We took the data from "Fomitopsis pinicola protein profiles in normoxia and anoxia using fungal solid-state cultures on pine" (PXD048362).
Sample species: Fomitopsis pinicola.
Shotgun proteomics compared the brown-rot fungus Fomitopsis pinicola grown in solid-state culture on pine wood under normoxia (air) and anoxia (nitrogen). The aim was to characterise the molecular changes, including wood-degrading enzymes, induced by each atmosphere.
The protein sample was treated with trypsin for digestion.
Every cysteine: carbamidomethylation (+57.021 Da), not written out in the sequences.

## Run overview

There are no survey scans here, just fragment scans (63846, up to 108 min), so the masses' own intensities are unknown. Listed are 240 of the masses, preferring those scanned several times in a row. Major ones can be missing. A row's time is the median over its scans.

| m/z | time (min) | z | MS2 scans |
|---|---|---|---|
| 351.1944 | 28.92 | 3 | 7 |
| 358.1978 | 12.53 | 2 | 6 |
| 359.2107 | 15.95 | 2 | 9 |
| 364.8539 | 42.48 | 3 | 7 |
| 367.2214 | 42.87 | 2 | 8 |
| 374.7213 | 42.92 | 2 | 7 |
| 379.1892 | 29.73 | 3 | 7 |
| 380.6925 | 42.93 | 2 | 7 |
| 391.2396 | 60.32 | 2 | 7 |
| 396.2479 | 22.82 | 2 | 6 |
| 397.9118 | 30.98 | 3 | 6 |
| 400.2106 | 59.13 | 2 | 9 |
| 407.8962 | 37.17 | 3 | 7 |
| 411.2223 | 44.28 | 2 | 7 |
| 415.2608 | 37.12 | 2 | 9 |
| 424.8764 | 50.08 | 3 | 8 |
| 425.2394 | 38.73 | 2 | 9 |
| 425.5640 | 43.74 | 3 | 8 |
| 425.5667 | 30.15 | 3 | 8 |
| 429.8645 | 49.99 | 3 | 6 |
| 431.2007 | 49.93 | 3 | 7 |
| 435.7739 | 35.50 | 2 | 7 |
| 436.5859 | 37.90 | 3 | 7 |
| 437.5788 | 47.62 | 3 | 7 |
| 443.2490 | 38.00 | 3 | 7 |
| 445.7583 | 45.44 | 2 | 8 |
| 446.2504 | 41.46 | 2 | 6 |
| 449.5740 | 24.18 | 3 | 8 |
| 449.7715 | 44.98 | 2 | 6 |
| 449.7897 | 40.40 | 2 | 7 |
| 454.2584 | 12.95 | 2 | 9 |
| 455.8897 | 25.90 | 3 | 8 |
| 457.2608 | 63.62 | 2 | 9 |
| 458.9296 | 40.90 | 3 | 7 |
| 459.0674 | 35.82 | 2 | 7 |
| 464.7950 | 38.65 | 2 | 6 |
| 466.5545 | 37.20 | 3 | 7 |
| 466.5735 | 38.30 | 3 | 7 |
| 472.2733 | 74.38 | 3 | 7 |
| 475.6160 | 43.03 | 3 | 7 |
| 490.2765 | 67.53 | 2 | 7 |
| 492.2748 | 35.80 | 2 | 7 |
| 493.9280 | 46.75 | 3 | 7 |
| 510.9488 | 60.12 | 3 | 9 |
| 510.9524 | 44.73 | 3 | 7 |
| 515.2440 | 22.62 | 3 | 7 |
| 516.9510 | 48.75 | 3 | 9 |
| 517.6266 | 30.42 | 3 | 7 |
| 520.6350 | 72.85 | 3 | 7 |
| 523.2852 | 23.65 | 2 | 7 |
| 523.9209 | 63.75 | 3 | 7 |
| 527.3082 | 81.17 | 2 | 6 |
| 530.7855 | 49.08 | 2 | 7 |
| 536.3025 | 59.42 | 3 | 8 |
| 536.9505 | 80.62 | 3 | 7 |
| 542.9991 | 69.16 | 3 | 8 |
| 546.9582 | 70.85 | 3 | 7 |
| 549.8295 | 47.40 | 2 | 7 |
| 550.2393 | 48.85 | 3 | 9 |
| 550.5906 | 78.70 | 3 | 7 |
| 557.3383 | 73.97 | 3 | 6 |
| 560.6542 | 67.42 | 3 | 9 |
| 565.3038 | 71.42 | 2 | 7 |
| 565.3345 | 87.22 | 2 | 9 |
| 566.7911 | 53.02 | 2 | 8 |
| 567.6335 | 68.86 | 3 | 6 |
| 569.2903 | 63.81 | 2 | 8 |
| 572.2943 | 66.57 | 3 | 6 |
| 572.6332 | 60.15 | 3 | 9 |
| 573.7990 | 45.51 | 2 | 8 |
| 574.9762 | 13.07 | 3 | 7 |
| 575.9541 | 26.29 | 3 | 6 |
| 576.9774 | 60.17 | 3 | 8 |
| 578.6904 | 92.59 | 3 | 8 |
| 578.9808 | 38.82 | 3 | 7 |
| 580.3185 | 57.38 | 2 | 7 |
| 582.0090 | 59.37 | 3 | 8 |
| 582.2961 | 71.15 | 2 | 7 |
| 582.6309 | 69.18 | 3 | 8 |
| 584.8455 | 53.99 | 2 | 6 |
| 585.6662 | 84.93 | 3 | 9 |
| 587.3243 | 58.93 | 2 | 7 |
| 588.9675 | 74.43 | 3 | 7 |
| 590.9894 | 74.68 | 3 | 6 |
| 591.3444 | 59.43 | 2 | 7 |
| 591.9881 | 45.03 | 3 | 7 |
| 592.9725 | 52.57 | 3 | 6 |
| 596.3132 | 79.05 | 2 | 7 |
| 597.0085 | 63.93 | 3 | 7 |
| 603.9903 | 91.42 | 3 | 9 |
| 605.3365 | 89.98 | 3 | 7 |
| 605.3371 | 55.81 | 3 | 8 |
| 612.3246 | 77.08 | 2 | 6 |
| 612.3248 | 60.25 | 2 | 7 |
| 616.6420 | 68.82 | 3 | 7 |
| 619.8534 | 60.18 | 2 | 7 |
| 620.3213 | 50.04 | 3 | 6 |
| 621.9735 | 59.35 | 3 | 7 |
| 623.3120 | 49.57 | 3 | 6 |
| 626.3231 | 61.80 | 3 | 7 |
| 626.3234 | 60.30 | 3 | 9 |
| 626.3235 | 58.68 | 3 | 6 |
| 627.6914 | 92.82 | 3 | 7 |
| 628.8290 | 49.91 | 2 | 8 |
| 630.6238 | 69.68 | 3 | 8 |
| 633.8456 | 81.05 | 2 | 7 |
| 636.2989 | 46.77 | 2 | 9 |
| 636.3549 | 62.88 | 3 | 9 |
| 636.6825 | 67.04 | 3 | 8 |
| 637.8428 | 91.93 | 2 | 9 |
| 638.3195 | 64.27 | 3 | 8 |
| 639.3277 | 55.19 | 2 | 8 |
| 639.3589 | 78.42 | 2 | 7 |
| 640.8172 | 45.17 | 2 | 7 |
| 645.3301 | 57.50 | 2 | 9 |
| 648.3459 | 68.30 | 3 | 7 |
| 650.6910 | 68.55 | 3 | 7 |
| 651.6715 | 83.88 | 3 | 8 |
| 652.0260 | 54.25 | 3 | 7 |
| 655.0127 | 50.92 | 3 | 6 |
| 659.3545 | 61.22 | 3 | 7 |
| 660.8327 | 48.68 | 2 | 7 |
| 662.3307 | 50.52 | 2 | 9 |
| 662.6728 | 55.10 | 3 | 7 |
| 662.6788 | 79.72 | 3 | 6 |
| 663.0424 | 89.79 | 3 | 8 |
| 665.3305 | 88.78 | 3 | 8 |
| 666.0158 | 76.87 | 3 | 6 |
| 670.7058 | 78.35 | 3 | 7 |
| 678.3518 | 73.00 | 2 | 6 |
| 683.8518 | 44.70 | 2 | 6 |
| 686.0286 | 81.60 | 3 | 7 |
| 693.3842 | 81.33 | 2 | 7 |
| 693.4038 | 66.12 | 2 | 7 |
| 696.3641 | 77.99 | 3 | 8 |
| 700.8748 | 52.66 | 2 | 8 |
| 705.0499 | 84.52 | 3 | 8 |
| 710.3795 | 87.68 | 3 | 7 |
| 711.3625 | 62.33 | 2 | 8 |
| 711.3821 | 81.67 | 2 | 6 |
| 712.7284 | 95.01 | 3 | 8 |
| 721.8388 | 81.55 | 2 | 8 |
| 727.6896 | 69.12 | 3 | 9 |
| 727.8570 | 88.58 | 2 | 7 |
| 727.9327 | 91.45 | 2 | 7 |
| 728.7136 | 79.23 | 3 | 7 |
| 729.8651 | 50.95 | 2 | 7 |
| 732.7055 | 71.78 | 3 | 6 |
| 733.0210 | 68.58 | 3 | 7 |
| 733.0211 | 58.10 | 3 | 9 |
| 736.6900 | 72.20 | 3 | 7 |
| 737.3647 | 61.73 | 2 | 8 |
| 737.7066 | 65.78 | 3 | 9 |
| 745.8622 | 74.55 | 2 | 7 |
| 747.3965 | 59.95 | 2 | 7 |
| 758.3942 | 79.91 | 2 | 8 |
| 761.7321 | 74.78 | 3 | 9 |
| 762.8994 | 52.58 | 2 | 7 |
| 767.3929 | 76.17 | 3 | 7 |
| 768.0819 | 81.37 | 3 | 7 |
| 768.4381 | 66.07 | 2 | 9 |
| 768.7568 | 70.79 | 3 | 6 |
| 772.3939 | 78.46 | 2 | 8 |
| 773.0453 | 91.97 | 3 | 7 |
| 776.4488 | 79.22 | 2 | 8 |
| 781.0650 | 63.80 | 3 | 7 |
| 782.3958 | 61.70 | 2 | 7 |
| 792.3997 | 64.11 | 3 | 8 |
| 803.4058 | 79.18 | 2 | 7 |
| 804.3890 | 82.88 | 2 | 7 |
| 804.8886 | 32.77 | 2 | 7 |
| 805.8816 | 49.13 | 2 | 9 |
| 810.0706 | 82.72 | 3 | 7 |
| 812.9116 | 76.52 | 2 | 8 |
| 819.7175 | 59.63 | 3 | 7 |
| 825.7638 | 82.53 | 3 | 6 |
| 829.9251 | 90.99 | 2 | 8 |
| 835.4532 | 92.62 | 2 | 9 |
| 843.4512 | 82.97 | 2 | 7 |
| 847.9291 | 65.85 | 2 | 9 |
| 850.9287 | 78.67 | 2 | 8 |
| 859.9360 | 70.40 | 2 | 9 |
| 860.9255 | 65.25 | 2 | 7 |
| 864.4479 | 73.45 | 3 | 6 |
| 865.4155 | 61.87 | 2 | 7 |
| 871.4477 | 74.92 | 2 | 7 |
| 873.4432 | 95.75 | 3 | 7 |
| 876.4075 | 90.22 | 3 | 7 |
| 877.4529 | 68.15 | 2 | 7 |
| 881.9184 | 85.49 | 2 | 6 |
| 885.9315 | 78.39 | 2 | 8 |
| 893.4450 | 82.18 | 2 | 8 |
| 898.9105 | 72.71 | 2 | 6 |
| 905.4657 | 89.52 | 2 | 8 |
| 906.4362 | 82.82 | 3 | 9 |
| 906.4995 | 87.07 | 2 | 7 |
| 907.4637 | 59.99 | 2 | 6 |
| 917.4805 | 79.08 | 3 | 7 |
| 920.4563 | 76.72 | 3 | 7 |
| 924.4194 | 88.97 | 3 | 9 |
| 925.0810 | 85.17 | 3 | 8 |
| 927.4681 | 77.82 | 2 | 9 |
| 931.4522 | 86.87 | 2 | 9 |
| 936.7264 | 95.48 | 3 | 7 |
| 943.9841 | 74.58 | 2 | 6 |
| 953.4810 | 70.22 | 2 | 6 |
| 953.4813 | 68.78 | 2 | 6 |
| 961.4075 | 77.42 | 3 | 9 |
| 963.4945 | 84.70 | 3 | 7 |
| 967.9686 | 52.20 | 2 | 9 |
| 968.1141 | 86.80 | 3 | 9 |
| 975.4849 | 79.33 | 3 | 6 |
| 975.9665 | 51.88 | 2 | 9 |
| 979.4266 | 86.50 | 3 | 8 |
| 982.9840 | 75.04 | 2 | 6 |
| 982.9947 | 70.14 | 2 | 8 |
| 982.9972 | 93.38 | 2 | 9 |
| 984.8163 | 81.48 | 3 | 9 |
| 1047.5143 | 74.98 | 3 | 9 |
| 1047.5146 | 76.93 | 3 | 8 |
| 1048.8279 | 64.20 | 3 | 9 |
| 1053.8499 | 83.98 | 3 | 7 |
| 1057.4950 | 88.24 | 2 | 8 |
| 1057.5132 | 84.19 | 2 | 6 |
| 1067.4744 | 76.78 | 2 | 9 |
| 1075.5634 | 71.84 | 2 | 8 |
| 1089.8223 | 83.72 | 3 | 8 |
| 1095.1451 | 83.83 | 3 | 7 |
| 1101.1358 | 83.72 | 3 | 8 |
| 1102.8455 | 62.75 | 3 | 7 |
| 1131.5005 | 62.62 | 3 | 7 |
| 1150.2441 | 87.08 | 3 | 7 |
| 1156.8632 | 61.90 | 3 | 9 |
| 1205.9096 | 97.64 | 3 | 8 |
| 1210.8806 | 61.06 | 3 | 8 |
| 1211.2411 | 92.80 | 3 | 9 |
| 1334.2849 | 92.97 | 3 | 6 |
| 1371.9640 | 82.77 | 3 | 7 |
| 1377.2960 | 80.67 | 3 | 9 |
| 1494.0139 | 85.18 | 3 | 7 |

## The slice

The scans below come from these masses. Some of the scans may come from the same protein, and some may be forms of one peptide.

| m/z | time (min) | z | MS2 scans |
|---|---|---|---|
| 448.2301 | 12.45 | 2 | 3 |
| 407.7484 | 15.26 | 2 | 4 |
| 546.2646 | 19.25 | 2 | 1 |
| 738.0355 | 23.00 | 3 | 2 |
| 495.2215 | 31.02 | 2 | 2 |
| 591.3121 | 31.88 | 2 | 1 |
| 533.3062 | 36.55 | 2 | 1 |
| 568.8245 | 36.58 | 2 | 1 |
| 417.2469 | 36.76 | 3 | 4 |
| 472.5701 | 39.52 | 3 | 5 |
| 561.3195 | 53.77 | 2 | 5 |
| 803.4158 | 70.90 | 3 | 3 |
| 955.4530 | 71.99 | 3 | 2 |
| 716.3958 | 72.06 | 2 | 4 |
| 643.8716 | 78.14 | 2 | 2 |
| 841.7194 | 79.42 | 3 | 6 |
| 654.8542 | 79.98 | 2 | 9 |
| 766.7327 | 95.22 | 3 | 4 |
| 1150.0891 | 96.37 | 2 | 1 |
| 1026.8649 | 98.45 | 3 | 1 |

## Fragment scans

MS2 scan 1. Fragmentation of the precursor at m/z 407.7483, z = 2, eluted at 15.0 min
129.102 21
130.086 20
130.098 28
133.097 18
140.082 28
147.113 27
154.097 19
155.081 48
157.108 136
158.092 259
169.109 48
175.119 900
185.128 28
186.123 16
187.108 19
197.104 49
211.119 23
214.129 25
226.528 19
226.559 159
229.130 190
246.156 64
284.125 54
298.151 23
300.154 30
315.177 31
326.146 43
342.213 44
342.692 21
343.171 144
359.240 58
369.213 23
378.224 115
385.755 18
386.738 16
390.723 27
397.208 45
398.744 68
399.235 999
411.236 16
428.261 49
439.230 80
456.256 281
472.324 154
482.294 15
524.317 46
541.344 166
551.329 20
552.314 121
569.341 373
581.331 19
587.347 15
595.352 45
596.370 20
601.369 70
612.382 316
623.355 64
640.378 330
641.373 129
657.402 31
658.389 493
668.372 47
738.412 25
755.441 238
Fragment annotation: 175.12 is y1; 246.16 is y2; 359.24 is y3; 472.32 is y4; 601.37 is y5; 658.39 is y6; 214.13 is b2; 343.17 is b3; 456.26 is b4; 569.34 is b5; 640.38 is b6; 157.11 is y1-H2O; 158.09 is y1-NH3; 229.13 is y2-NH3; 342.21 is y3-NH3; 197.10 is b2-NH3; 326.15 is b3-NH3; 439.23 is b4-NH3; 551.33 is b5-H2O; 552.31 is b5-NH3; 623.36 is b6-NH3; 315.18 is a3; 428.26 is a4; 541.34 is a5; 612.38 is a6; 398.74 is p-H2O++; 399.24 is p-NH3++; 185.13 is LA internal; 300.15 is GEL internal
Peptide candidates:
* RGELLAR 0.98
Protein: Aldehyde dehydrogenase domain-containing protein (FOMPIDRAFT_1131909, S8DX43, Fomitopsis schrenkii)

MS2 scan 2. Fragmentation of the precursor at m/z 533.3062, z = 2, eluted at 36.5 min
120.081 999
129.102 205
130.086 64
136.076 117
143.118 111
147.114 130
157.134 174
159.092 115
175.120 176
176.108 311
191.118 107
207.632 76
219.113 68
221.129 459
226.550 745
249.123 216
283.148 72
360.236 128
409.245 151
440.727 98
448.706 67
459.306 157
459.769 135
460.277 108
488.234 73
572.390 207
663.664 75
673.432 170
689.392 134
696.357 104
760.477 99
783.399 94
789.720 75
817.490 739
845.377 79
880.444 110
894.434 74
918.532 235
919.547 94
Fragment annotation: 147.11 is y1; 360.24 is y3; 459.31 is y4; 572.39 is y5; 673.43 is y6; 760.48 is y7; 817.49 is y8; 409.25 is y8++; 918.53 is y9; 459.77 is y9++; 249.12 is b2; 129.10 is y1-H2O; 130.09 is y1-NH3; 221.13 is a2; 120.08 is imm(F)
Peptide candidates:
* FTGSTLVGRK 0.99
Protein: Aldehyde dehydrogenase domain-containing protein (FOMPIDRAFT_1131909, S8DX43, Fomitopsis schrenkii)

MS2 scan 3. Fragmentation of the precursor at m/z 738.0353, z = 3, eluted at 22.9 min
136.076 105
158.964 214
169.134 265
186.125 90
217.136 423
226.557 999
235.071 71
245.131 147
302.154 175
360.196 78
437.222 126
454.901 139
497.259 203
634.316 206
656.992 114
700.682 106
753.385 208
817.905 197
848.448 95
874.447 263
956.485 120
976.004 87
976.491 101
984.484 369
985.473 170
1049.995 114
Fragment annotation: 360.20 is y4; 497.26 is y5; 634.32 is y6; 848.45 is y8; 976.49 is y10; 753.39 is y15++; 817.91 is y16++; 874.45 is y17++; 984.48 is y19++; 1050.00 is y20++; 245.13 is b2; 302.15 is b3; 217.14 is a2; 186.13 is GK internal; 136.08 is imm(Y)
Peptide candidates:
* IMGYIESGKQEGATLHHGGAR 0.99
Protein: Aldehyde dehydrogenase domain-containing protein (FOMPIDRAFT_1131909, S8DX43, Fomitopsis schrenkii)

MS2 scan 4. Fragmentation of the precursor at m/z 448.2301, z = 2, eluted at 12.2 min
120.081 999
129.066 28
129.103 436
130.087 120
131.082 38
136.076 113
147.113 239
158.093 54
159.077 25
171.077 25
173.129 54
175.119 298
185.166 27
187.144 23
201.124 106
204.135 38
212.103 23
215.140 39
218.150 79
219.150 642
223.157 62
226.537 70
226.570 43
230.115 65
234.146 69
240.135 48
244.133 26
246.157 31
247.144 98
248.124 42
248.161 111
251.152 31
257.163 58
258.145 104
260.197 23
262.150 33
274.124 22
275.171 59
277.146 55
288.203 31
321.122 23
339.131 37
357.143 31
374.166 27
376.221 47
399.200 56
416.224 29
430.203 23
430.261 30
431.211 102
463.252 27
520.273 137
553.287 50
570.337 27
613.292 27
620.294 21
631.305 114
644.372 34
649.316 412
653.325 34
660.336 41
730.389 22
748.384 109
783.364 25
Fragment annotation: 147.11 is y1; 275.17 is y2; 376.22 is y3; 463.25 is y4; 520.27 is y5; 649.32 is y6; 748.38 is y7; 247.14 is b2; 129.10 is y1-H2O; 130.09 is y1-NH3; 257.16 is y2-H2O; 258.15 is y2-NH3; 631.31 is y6-H2O; 219.15 is a2; 212.10 is TQ-H2O internal; 230.12 is TQ internal; 374.17 is GSTQ internal; 120.08 is imm(F)
Peptide candidates:
* FVEGSTQK 0.99
Protein: Aldehyde dehydrogenase domain-containing protein (FOMPIDRAFT_1131909, S8DX43, Fomitopsis schrenkii)

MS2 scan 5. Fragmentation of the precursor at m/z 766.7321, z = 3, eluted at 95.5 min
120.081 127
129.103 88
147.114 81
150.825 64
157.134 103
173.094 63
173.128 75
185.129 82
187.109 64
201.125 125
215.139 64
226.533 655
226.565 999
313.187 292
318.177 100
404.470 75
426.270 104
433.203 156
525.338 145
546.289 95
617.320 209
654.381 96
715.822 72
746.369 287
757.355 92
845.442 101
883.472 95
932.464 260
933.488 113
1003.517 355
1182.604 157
Fragment annotation: 147.11 is y1; 318.18 is y3; 433.20 is y4; 546.29 is y5; 617.32 is y6; 746.37 is y7; 845.44 is y8; 932.46 is y9; 1003.52 is y10; 185.13 is b2; 313.19 is b3; 426.27 is b4; 525.34 is b5; 654.38 is b6; 1182.60 is b11; 129.10 is y1-H2O; 187.11 is y2-NH3; 157.13 is a2
Peptide candidates:
* LAQLVEDNIDALASVEALDNGK 0.99
Protein: Aldehyde dehydrogenase domain-containing protein (FOMPIDRAFT_1131909, S8DX43, Fomitopsis schrenkii)

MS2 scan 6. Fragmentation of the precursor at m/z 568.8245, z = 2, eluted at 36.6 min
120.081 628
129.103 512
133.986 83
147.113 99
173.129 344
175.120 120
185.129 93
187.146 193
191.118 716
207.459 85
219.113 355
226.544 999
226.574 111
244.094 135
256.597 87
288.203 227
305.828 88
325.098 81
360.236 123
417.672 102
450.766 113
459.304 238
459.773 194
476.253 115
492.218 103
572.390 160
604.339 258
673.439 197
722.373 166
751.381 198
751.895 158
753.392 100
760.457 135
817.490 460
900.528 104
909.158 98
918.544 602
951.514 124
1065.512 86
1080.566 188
Against scan 2, this peptide measures about 71.04 Da heavier. The peaks in common include scan 2's y1, y3, y4, y5, y6, y8, y9 and y9++.
Fragment annotation: 147.11 is y1; 360.24 is y3; 459.30 is y4; 572.39 is y5; 673.44 is y6; 817.49 is y8; 918.54 is y9; 459.77 is y9++; 219.11 is b2; 129.10 is y1-H2O; 900.53 is y9-H2O; 450.77 is y9-H2O++; 191.12 is a2; 120.08 is imm(F)
Peptide candidates:
* AFTGSTLVGRK 0.99
Protein: Aldehyde dehydrogenase domain-containing protein (FOMPIDRAFT_1131909, S8DX43, Fomitopsis schrenkii)

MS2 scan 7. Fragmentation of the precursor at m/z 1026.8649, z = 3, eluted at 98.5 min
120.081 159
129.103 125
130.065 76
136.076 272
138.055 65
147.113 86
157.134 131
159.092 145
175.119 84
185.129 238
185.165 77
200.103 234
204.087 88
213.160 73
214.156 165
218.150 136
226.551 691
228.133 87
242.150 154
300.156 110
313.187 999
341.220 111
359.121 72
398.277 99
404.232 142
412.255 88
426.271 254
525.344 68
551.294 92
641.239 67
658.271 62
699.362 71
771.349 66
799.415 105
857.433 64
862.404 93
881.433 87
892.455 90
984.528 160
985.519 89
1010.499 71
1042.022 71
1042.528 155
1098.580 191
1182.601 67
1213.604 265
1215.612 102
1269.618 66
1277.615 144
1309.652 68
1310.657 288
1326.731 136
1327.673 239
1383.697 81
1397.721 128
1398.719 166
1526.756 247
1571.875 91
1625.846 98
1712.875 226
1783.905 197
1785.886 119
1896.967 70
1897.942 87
Against scan 5, the neutral mass is about 780.40 Da heavier. Shared peaks include scan 5's b2, b3, b4, b5, b11 and y1. Moved by the same mass: that scan's y3 to 1098.58 (y9 here), y4 to 1213.60 (y10 here), y6 to 1397.72 (y12 here), y7 to 1526.76 (y13 here), y8 to 1625.85 (y14 here).
Fragment annotation: 147.11 is y1; 218.15 is y2; 404.23 is y3; 551.29 is y4; 799.42 is y6; 984.53 is y8; 1098.58 is y9; 1213.60 is y10; 1397.72 is y12; 699.36 is y12++; 1526.76 is y13; 1625.85 is y14; 1712.88 is y15; 1783.91 is y16; 892.46 is y16++; 1896.97 is y17; 1042.02 is y19++; 1277.62 is y23++; 1383.70 is y25++; 185.13 is b2; 313.19 is b3; 426.27 is b4; 525.34 is b5; 1182.60 is b11; 129.10 is y1-H2O; 1309.65 is y11-NH3; 157.13 is a2; 398.28 is a4; 185.17 is LV-CO internal; 200.10 is AQ internal; 213.16 is LV internal; 214.16 is QL-CO internal; 228.13 is NI internal; 242.15 is QL internal; 300.16 is IDA internal; 341.22 is QLV internal; 359.12 is EDN internal; 412.26 is AQLV internal; 120.08 is imm(F); 159.09 is imm(W); 1042.53 is y19++ iso1; 1398.72 is y12 iso1
Peptide candidates:
* LAQLVEDNIDALASVEALDNGKTFFWAK 0.99
Protein: Aldehyde dehydrogenase domain-containing protein (FOMPIDRAFT_1131909, S8DX43, Fomitopsis schrenkii)

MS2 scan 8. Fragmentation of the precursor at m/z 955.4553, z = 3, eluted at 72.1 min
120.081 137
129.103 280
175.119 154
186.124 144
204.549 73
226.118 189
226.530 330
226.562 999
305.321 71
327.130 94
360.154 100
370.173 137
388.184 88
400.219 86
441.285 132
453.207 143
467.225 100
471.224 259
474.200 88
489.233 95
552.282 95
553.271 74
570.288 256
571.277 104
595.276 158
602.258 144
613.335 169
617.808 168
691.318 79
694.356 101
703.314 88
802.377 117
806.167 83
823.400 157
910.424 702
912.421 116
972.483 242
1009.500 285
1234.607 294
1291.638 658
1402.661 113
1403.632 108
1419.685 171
Fragment annotation: 175.12 is y1; 467.23 is y3; 595.28 is y4; 694.36 is y5; 823.40 is y6; 910.42 is y7; 1009.50 is y8; 1234.61 is y10; 617.81 is y10++; 1291.64 is y11; 1419.69 is y12; 441.29 is b4; 613.34 is b6; 972.48 is b9; 1402.66 is y12-NH3; 186.12 is a2; 226.12 is PQ internal; 327.13 is PDN internal; 360.15 is DPF internal; 400.22 is KVGD internal; 474.20 is PDNF internal; 602.26 is PDNFQ internal; 120.08 is imm(F)
Peptide candidates:
* NVKVGDPFDPDNFQGPQVSEVQYER 0.99
Protein: Aldehyde dehydrogenase domain-containing protein (FOMPIDRAFT_1131909, S8DX43, Fomitopsis schrenkii)

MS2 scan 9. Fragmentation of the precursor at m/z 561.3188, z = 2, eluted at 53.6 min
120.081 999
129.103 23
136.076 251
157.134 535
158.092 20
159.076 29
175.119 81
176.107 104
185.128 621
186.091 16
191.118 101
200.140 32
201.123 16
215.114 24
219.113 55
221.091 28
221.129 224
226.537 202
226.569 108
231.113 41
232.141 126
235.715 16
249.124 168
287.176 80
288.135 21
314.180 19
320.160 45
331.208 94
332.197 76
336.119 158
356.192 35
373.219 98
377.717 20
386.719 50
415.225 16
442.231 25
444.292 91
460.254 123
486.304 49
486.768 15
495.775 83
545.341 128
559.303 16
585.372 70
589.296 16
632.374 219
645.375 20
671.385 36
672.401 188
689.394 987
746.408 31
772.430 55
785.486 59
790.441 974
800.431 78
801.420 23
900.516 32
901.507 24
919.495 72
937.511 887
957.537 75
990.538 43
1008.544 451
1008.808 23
Fragment annotation: 175.12 is y1; 232.14 is y2; 331.21 is y3; 444.29 is y4; 545.34 is y5; 632.37 is y6; 689.39 is y7; 790.44 is y8; 937.51 is y9; 1008.54 is y10; 185.13 is b2; 332.20 is b3; 158.09 is y1-NH3; 215.11 is y2-NH3; 671.39 is y7-H2O; 772.43 is y8-H2O; 386.72 is y8-H2O++; 919.50 is y9-H2O; 460.25 is y9-H2O++; 990.54 is y10-H2O; 495.78 is y10-H2O++; 157.13 is a2; 159.08 is TG internal; 191.12 is AF-CO internal; 219.11 is AF internal; 221.13 is FT-CO internal; 231.11 is FT-H2O internal; 249.12 is FT internal; 320.16 is AFT internal; 120.08 is imm(F)
Peptide candidates:
* IAFTGSTLVGR 0.99
Protein: Aldehyde dehydrogenase domain-containing protein (FOMPIDRAFT_1131909, S8DX43, Fomitopsis schrenkii)
Probable co-eluting peptide: YGDLSVIPTR, charge 2, m/z 560.80; its peaks: 221.09 is b2; 336.12 is b3; 373.22 is y3; 486.30 is y4; 585.37 is y5; 672.40 is y6; 785.49 is y7; 900.52 is y8; 957.54 is y9

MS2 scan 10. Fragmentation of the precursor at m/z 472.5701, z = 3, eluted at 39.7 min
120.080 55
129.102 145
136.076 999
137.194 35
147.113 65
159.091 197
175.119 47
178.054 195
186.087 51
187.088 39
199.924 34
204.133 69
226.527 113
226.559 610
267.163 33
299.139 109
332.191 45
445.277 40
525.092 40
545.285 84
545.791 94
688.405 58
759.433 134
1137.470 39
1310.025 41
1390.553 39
Fragment annotation: 147.11 is y1; 204.13 is y2; 332.19 is y3; 445.28 is y4; 688.41 is y6; 759.43 is y7; 545.29 is y10++; 129.10 is y1-H2O; 299.14 is a2; 186.09 is QG internal; 136.08 is imm(Y); 159.09 is imm(W); 545.79 is y10++ iso1
Peptide candidates:
* YYSGWADKIQGK 0.99
Protein: Aldehyde dehydrogenase domain-containing protein (FOMPIDRAFT_1131909, S8DX43, Fomitopsis schrenkii)

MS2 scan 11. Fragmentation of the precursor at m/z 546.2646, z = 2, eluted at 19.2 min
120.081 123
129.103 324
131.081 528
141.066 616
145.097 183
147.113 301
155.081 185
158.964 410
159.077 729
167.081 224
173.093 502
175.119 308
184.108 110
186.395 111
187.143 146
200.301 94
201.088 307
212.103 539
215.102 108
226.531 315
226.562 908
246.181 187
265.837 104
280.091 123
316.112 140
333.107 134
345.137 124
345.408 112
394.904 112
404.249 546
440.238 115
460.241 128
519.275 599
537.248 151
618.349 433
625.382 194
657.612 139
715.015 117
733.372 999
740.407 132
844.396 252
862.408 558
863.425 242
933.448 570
Fragment annotation: 147.11 is y1; 246.18 is y2; 404.25 is y4; 519.28 is y5; 618.35 is y6; 733.37 is y7; 862.41 is y8; 933.45 is y9; 159.08 is b2; 129.10 is y1-H2O; 844.40 is y8-H2O; 141.07 is b2-H2O; 212.10 is b3-H2O; 131.08 is a2; 145.10 is TA-CO internal; 155.08 is TA-H2O internal; 173.09 is TA internal; 201.09 is AE internal; 215.10 is DV internal; 316.11 is AED internal
Peptide candidates:
* GTAEDVDSAVK 0.99
Protein: Aldehyde dehydrogenase domain-containing protein (FOMPIDRAFT_1131909, S8DX43, Fomitopsis schrenkii)

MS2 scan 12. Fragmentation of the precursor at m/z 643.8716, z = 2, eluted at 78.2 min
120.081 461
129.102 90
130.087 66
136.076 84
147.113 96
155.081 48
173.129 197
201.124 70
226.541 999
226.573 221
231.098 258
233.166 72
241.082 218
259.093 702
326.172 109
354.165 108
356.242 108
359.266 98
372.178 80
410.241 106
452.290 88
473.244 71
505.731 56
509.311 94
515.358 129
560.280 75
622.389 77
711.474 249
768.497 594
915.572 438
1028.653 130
Fragment annotation: 147.11 is y1; 359.27 is y3; 515.36 is y5; 711.47 is y7; 356.24 is y7++; 768.50 is y8; 915.57 is y9; 1028.65 is y10; 259.09 is b2; 372.18 is b3; 129.10 is y1-H2O; 130.09 is y1-NH3; 241.08 is b2-H2O; 354.17 is b3-H2O; 231.10 is a2; 155.08 is GP internal; 452.29 is PVGVV internal; 120.08 is imm(F)
Peptide candidates:
* EEIFGPVGVVIK 0.99
Protein: Aldehyde dehydrogenase domain-containing protein (FOMPIDRAFT_1131909, S8DX43, Fomitopsis schrenkii)

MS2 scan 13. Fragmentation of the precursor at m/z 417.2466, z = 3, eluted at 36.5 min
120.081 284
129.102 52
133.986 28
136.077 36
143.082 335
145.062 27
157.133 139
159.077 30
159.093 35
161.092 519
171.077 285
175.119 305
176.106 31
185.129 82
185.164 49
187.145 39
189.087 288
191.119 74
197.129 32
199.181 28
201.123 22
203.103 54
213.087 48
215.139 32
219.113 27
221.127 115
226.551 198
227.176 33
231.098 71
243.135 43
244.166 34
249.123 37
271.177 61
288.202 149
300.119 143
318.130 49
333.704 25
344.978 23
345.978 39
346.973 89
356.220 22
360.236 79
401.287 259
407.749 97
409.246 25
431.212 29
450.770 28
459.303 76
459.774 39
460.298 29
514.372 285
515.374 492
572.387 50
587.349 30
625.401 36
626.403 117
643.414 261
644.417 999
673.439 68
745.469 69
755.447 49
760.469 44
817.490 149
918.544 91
Relative to scan 6, the neutral mass is about 113.08 Da heavier. Recurring here: scan 6's y3, y4, y5, y6, y8, y9 and y9++.
Fragment annotation: 360.24 is y3; 459.30 is y4; 572.39 is y5; 673.44 is y6; 760.47 is y7; 817.49 is y8; 409.25 is y8++; 918.54 is y9; 459.77 is y9++; 185.13 is b2; 129.10 is y1-H2O; 450.77 is y9-H2O++; 157.13 is a2; 120.08 is imm(F)
Peptide candidates:
* IAFTGSTLVGRK 0.99
Protein: Aldehyde dehydrogenase domain-containing protein (FOMPIDRAFT_1131909, S8DX43, Fomitopsis schrenkii)

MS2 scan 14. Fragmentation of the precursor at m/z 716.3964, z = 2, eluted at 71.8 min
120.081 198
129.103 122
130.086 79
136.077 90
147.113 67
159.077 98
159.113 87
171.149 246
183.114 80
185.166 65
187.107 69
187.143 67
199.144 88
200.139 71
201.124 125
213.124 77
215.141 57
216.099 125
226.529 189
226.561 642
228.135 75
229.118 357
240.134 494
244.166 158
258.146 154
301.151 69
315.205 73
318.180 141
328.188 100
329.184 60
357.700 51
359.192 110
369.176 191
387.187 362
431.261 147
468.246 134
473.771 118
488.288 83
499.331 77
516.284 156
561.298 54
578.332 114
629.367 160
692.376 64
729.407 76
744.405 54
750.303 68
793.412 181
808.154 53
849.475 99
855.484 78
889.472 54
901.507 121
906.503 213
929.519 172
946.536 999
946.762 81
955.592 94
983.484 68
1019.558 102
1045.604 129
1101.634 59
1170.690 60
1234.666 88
Fragment annotation: 147.11 is y1; 318.18 is y3; 431.26 is y4; 578.33 is y5; 849.48 is y8; 946.54 is y9; 473.77 is y9++; 1045.60 is y10; 159.08 is b2; 258.15 is b3; 387.19 is b4; 129.10 is y1-H2O; 130.09 is y1-NH3; 187.11 is y2-NH3; 301.15 is y3-NH3; 561.30 is y5-NH3; 929.52 is y9-NH3; 240.13 is b3-H2O; 369.18 is b4-H2O; 468.25 is b5-H2O; 359.19 is a4; 183.11 is TV-H2O internal; 200.14 is IN-CO internal; 201.12 is TV internal; 228.14 is IN internal; 229.12 is VE internal; 328.19 is VEV internal; 488.29 is LFIN internal; 516.28 is PTGLF internal; 629.37 is PTGLFI internal; 120.08 is imm(F)
Peptide candidates:
* GTVEVPTGLFINGK 0.99
Protein: Aldehyde dehydrogenase domain-containing protein (FOMPIDRAFT_1131909, S8DX43, Fomitopsis schrenkii)

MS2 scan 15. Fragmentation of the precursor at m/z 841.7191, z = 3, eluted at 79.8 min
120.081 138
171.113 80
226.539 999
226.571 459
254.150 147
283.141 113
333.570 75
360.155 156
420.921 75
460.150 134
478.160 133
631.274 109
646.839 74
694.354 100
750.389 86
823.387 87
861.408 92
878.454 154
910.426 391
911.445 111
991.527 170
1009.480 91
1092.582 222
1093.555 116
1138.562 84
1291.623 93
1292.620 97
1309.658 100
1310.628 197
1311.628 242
Relative to scan 8, the neutral mass is about 341.21 Da lighter. The peaks in common include that scan's y5, y6, y7, y8 and y11. Shifted by that mass: scan 8's b9 to 631.27 (b6 here).
Fragment annotation: 694.35 is y5; 823.39 is y6; 910.43 is y7; 1009.48 is y8; 1291.62 is y11; 631.27 is b6; 120.08 is imm(F); 1292.62 is y11 iso1
Peptide candidates:
* VGDPFDPDNFQGPQVSEVQYER 0.90
Protein: Aldehyde dehydrogenase domain-containing protein (FOMPIDRAFT_1131909, S8DX43, Fomitopsis schrenkii)

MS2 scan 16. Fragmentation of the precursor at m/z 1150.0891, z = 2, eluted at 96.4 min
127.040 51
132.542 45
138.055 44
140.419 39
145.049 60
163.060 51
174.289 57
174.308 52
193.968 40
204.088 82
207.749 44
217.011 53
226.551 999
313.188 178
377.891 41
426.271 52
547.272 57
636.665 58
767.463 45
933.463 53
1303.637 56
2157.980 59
Against scan 5, the neutral mass is about 0.99 Da heavier. Recurring here: scan 5's b3 and b4. Moved by the same mass: scan 5's y5 to 547.27.
Fragment annotation: 547.27 is y5; 1303.64 is y13; 313.19 is b3; 426.27 is b4
Peptide candidates:
* LAQLVEDNIDALASVEALDN(+0.98)GK 0.55
Protein: Aldehyde dehydrogenase domain-containing protein (FOMPIDRAFT_1131909, S8DX43, Fomitopsis schrenkii), if the peptide is right

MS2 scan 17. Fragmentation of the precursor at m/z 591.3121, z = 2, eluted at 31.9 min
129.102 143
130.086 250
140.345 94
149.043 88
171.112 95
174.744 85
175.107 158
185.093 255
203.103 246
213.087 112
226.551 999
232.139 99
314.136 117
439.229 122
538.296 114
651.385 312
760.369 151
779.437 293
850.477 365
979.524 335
Fragment annotation: 439.23 is y3; 538.30 is y4; 651.39 is y5; 779.44 is y6; 850.48 is y7; 979.52 is y8; 203.10 is b2; 185.09 is b2-H2O; 314.14 is b3-H2O; 175.11 is a2
Peptide candidates:
* TTEAQLVYTR 0.99
Protein: Aldehyde dehydrogenase domain-containing protein (FOMPIDRAFT_1131909, S8DX43, Fomitopsis schrenkii)

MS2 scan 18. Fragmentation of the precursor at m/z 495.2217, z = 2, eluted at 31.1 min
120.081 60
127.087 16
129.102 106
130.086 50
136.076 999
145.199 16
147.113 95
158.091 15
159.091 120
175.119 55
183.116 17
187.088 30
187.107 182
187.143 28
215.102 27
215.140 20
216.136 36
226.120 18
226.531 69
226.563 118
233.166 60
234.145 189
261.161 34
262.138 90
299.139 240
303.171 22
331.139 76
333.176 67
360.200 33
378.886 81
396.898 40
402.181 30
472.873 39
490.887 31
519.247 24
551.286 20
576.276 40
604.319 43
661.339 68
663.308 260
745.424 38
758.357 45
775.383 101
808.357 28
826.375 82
Compared with scan 10, this peptide measures about 426.26 Da lighter. Shared peaks include that scan's y1. Moved by the same mass: that scan's y6 to 262.14 (y2 here), y7 to 333.18 (y3 here).
Fragment annotation: 147.11 is y1; 262.14 is y2; 333.18 is y3; 576.28 is y5; 663.31 is y6; 826.38 is y7; 129.10 is y1-H2O; 130.09 is y1-NH3; 808.36 is y7-H2O; 299.14 is a2; 331.14 is SGW internal; 136.08 is imm(Y); 159.09 is imm(W)
Peptide candidates:
* YYSGWADK 0.99
Protein: Aldehyde dehydrogenase domain-containing protein (FOMPIDRAFT_1131909, S8DX43, Fomitopsis schrenkii)
Probable co-eluting peptide: DVNGPFGQR, charge 2, m/z 495.24; its peaks: 175.12 is y1; 215.10 is b2; 360.20 is y3; 604.32 is y5; 661.34 is y6; 775.38 is y7

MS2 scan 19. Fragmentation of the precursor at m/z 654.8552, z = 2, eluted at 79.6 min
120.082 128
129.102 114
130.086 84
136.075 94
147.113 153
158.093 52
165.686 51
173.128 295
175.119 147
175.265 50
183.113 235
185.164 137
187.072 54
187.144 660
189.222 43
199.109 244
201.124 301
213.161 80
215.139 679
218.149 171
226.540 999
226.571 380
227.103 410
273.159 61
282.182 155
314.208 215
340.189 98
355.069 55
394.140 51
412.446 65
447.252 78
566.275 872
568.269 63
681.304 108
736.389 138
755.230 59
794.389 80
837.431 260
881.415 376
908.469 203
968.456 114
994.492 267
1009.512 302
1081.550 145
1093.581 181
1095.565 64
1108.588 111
Fragment annotation: nothing assigned
Peptide candidates: unidentified

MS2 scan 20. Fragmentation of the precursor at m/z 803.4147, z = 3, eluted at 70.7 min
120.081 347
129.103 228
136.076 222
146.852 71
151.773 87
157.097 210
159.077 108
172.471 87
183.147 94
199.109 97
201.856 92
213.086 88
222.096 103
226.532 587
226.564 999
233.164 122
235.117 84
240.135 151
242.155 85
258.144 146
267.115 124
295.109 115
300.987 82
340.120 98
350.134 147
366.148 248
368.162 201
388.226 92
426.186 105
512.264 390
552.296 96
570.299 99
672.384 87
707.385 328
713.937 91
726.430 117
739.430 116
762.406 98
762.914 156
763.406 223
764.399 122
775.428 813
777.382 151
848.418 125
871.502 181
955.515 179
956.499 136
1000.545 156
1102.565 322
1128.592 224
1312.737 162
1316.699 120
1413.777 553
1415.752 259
Fragment annotation: 512.26 is y4; 739.43 is y6; 955.52 is y8; 1102.57 is y9; 1316.70 is y11; 1413.78 is y12; 707.39 is y12++; 157.10 is b2; 258.14 is b3; 762.41 is y13-H2O++; 240.14 is b3-H2O; 129.10 is a2; 350.13 is EGY internal; 368.16 is GYF internal; 120.08 is imm(F); 136.08 is imm(Y); 762.91 is y13-H2O++ iso1
Peptide candidates:
* VGTEGYFIQPTIFTDVKPHMK 0.90
Protein: Aldehyde dehydrogenase domain-containing protein (FOMPIDRAFT_1131909, S8DX43, Fomitopsis schrenkii)
Probable co-eluting peptide: MYAIQENEVLQLR, charge 2, m/z 803.92; its peaks: 295.11 is b2; 366.15 is b3; 871.50 is y7; 1000.55 is y8; 1128.59 is y9

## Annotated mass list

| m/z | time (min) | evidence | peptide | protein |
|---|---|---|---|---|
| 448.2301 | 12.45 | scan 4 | FVEGSTQK | Aldehyde dehydrogenase domain-containing protein (S8DX43) |
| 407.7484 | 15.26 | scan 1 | RGELLAR | Aldehyde dehydrogenase domain-containing protein (S8DX43) |
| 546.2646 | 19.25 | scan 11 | GTAEDVDSAVK | Aldehyde dehydrogenase domain-containing protein (S8DX43) |
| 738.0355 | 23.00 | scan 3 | IMGYIESGKQEGATLHHGGAR | Aldehyde dehydrogenase domain-containing protein (S8DX43) |
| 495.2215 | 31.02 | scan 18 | YYSGWADK | Aldehyde dehydrogenase domain-containing protein (S8DX43) |
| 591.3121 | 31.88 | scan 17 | TTEAQLVYTR | Aldehyde dehydrogenase domain-containing protein (S8DX43) |
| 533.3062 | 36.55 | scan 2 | FTGSTLVGRK | Aldehyde dehydrogenase domain-containing protein (S8DX43) |
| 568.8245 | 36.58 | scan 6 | AFTGSTLVGRK | Aldehyde dehydrogenase domain-containing protein (S8DX43) |
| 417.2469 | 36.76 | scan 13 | IAFTGSTLVGRK | Aldehyde dehydrogenase domain-containing protein (S8DX43) |
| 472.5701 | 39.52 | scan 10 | YYSGWADKIQGK | Aldehyde dehydrogenase domain-containing protein (S8DX43) |
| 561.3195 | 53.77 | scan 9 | IAFTGSTLVGR | Aldehyde dehydrogenase domain-containing protein (S8DX43) |
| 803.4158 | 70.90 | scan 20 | VGTEGYFIQPTIFTDVKPHMK | Aldehyde dehydrogenase domain-containing protein (S8DX43) |
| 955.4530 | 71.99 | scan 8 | NVKVGDPFDPDNFQGPQVSEVQYER | Aldehyde dehydrogenase domain-containing protein (S8DX43) |
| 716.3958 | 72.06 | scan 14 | GTVEVPTGLFINGK | Aldehyde dehydrogenase domain-containing protein (S8DX43) |
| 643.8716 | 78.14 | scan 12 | EEIFGPVGVVIK | Aldehyde dehydrogenase domain-containing protein (S8DX43) |
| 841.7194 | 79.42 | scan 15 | VGDPFDPDNFQGPQVSEVQYER | Aldehyde dehydrogenase domain-containing protein (S8DX43) |
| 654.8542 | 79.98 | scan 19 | unknown | - |
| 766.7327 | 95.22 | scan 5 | LAQLVEDNIDALASVEALDNGK | Aldehyde dehydrogenase domain-containing protein (S8DX43) |
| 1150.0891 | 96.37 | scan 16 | LAQLVEDNIDALASVEALDN(+0.98)GK (uncertain) | Aldehyde dehydrogenase domain-containing protein (S8DX43), if the peptide is right |
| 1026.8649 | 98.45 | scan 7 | LAQLVEDNIDALASVEALDNGKTFFWAK | Aldehyde dehydrogenase domain-containing protein (S8DX43) |

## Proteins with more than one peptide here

- Scans 1, 2, 3, 4, 5, 6, 7, 8, 9, 10, 11, 12, 13, 14, 15, 17, 18 and 20: 18 peptides of Aldehyde dehydrogenase domain-containing protein (FOMPIDRAFT_1131909, S8DX43, Fomitopsis schrenkii). These scans cover residues 15-36, 55-65, 84-118, 130-141, 145-154, 240-251, 327-393 and 397-408 of its 498 residues. Scan 16 may belong here too.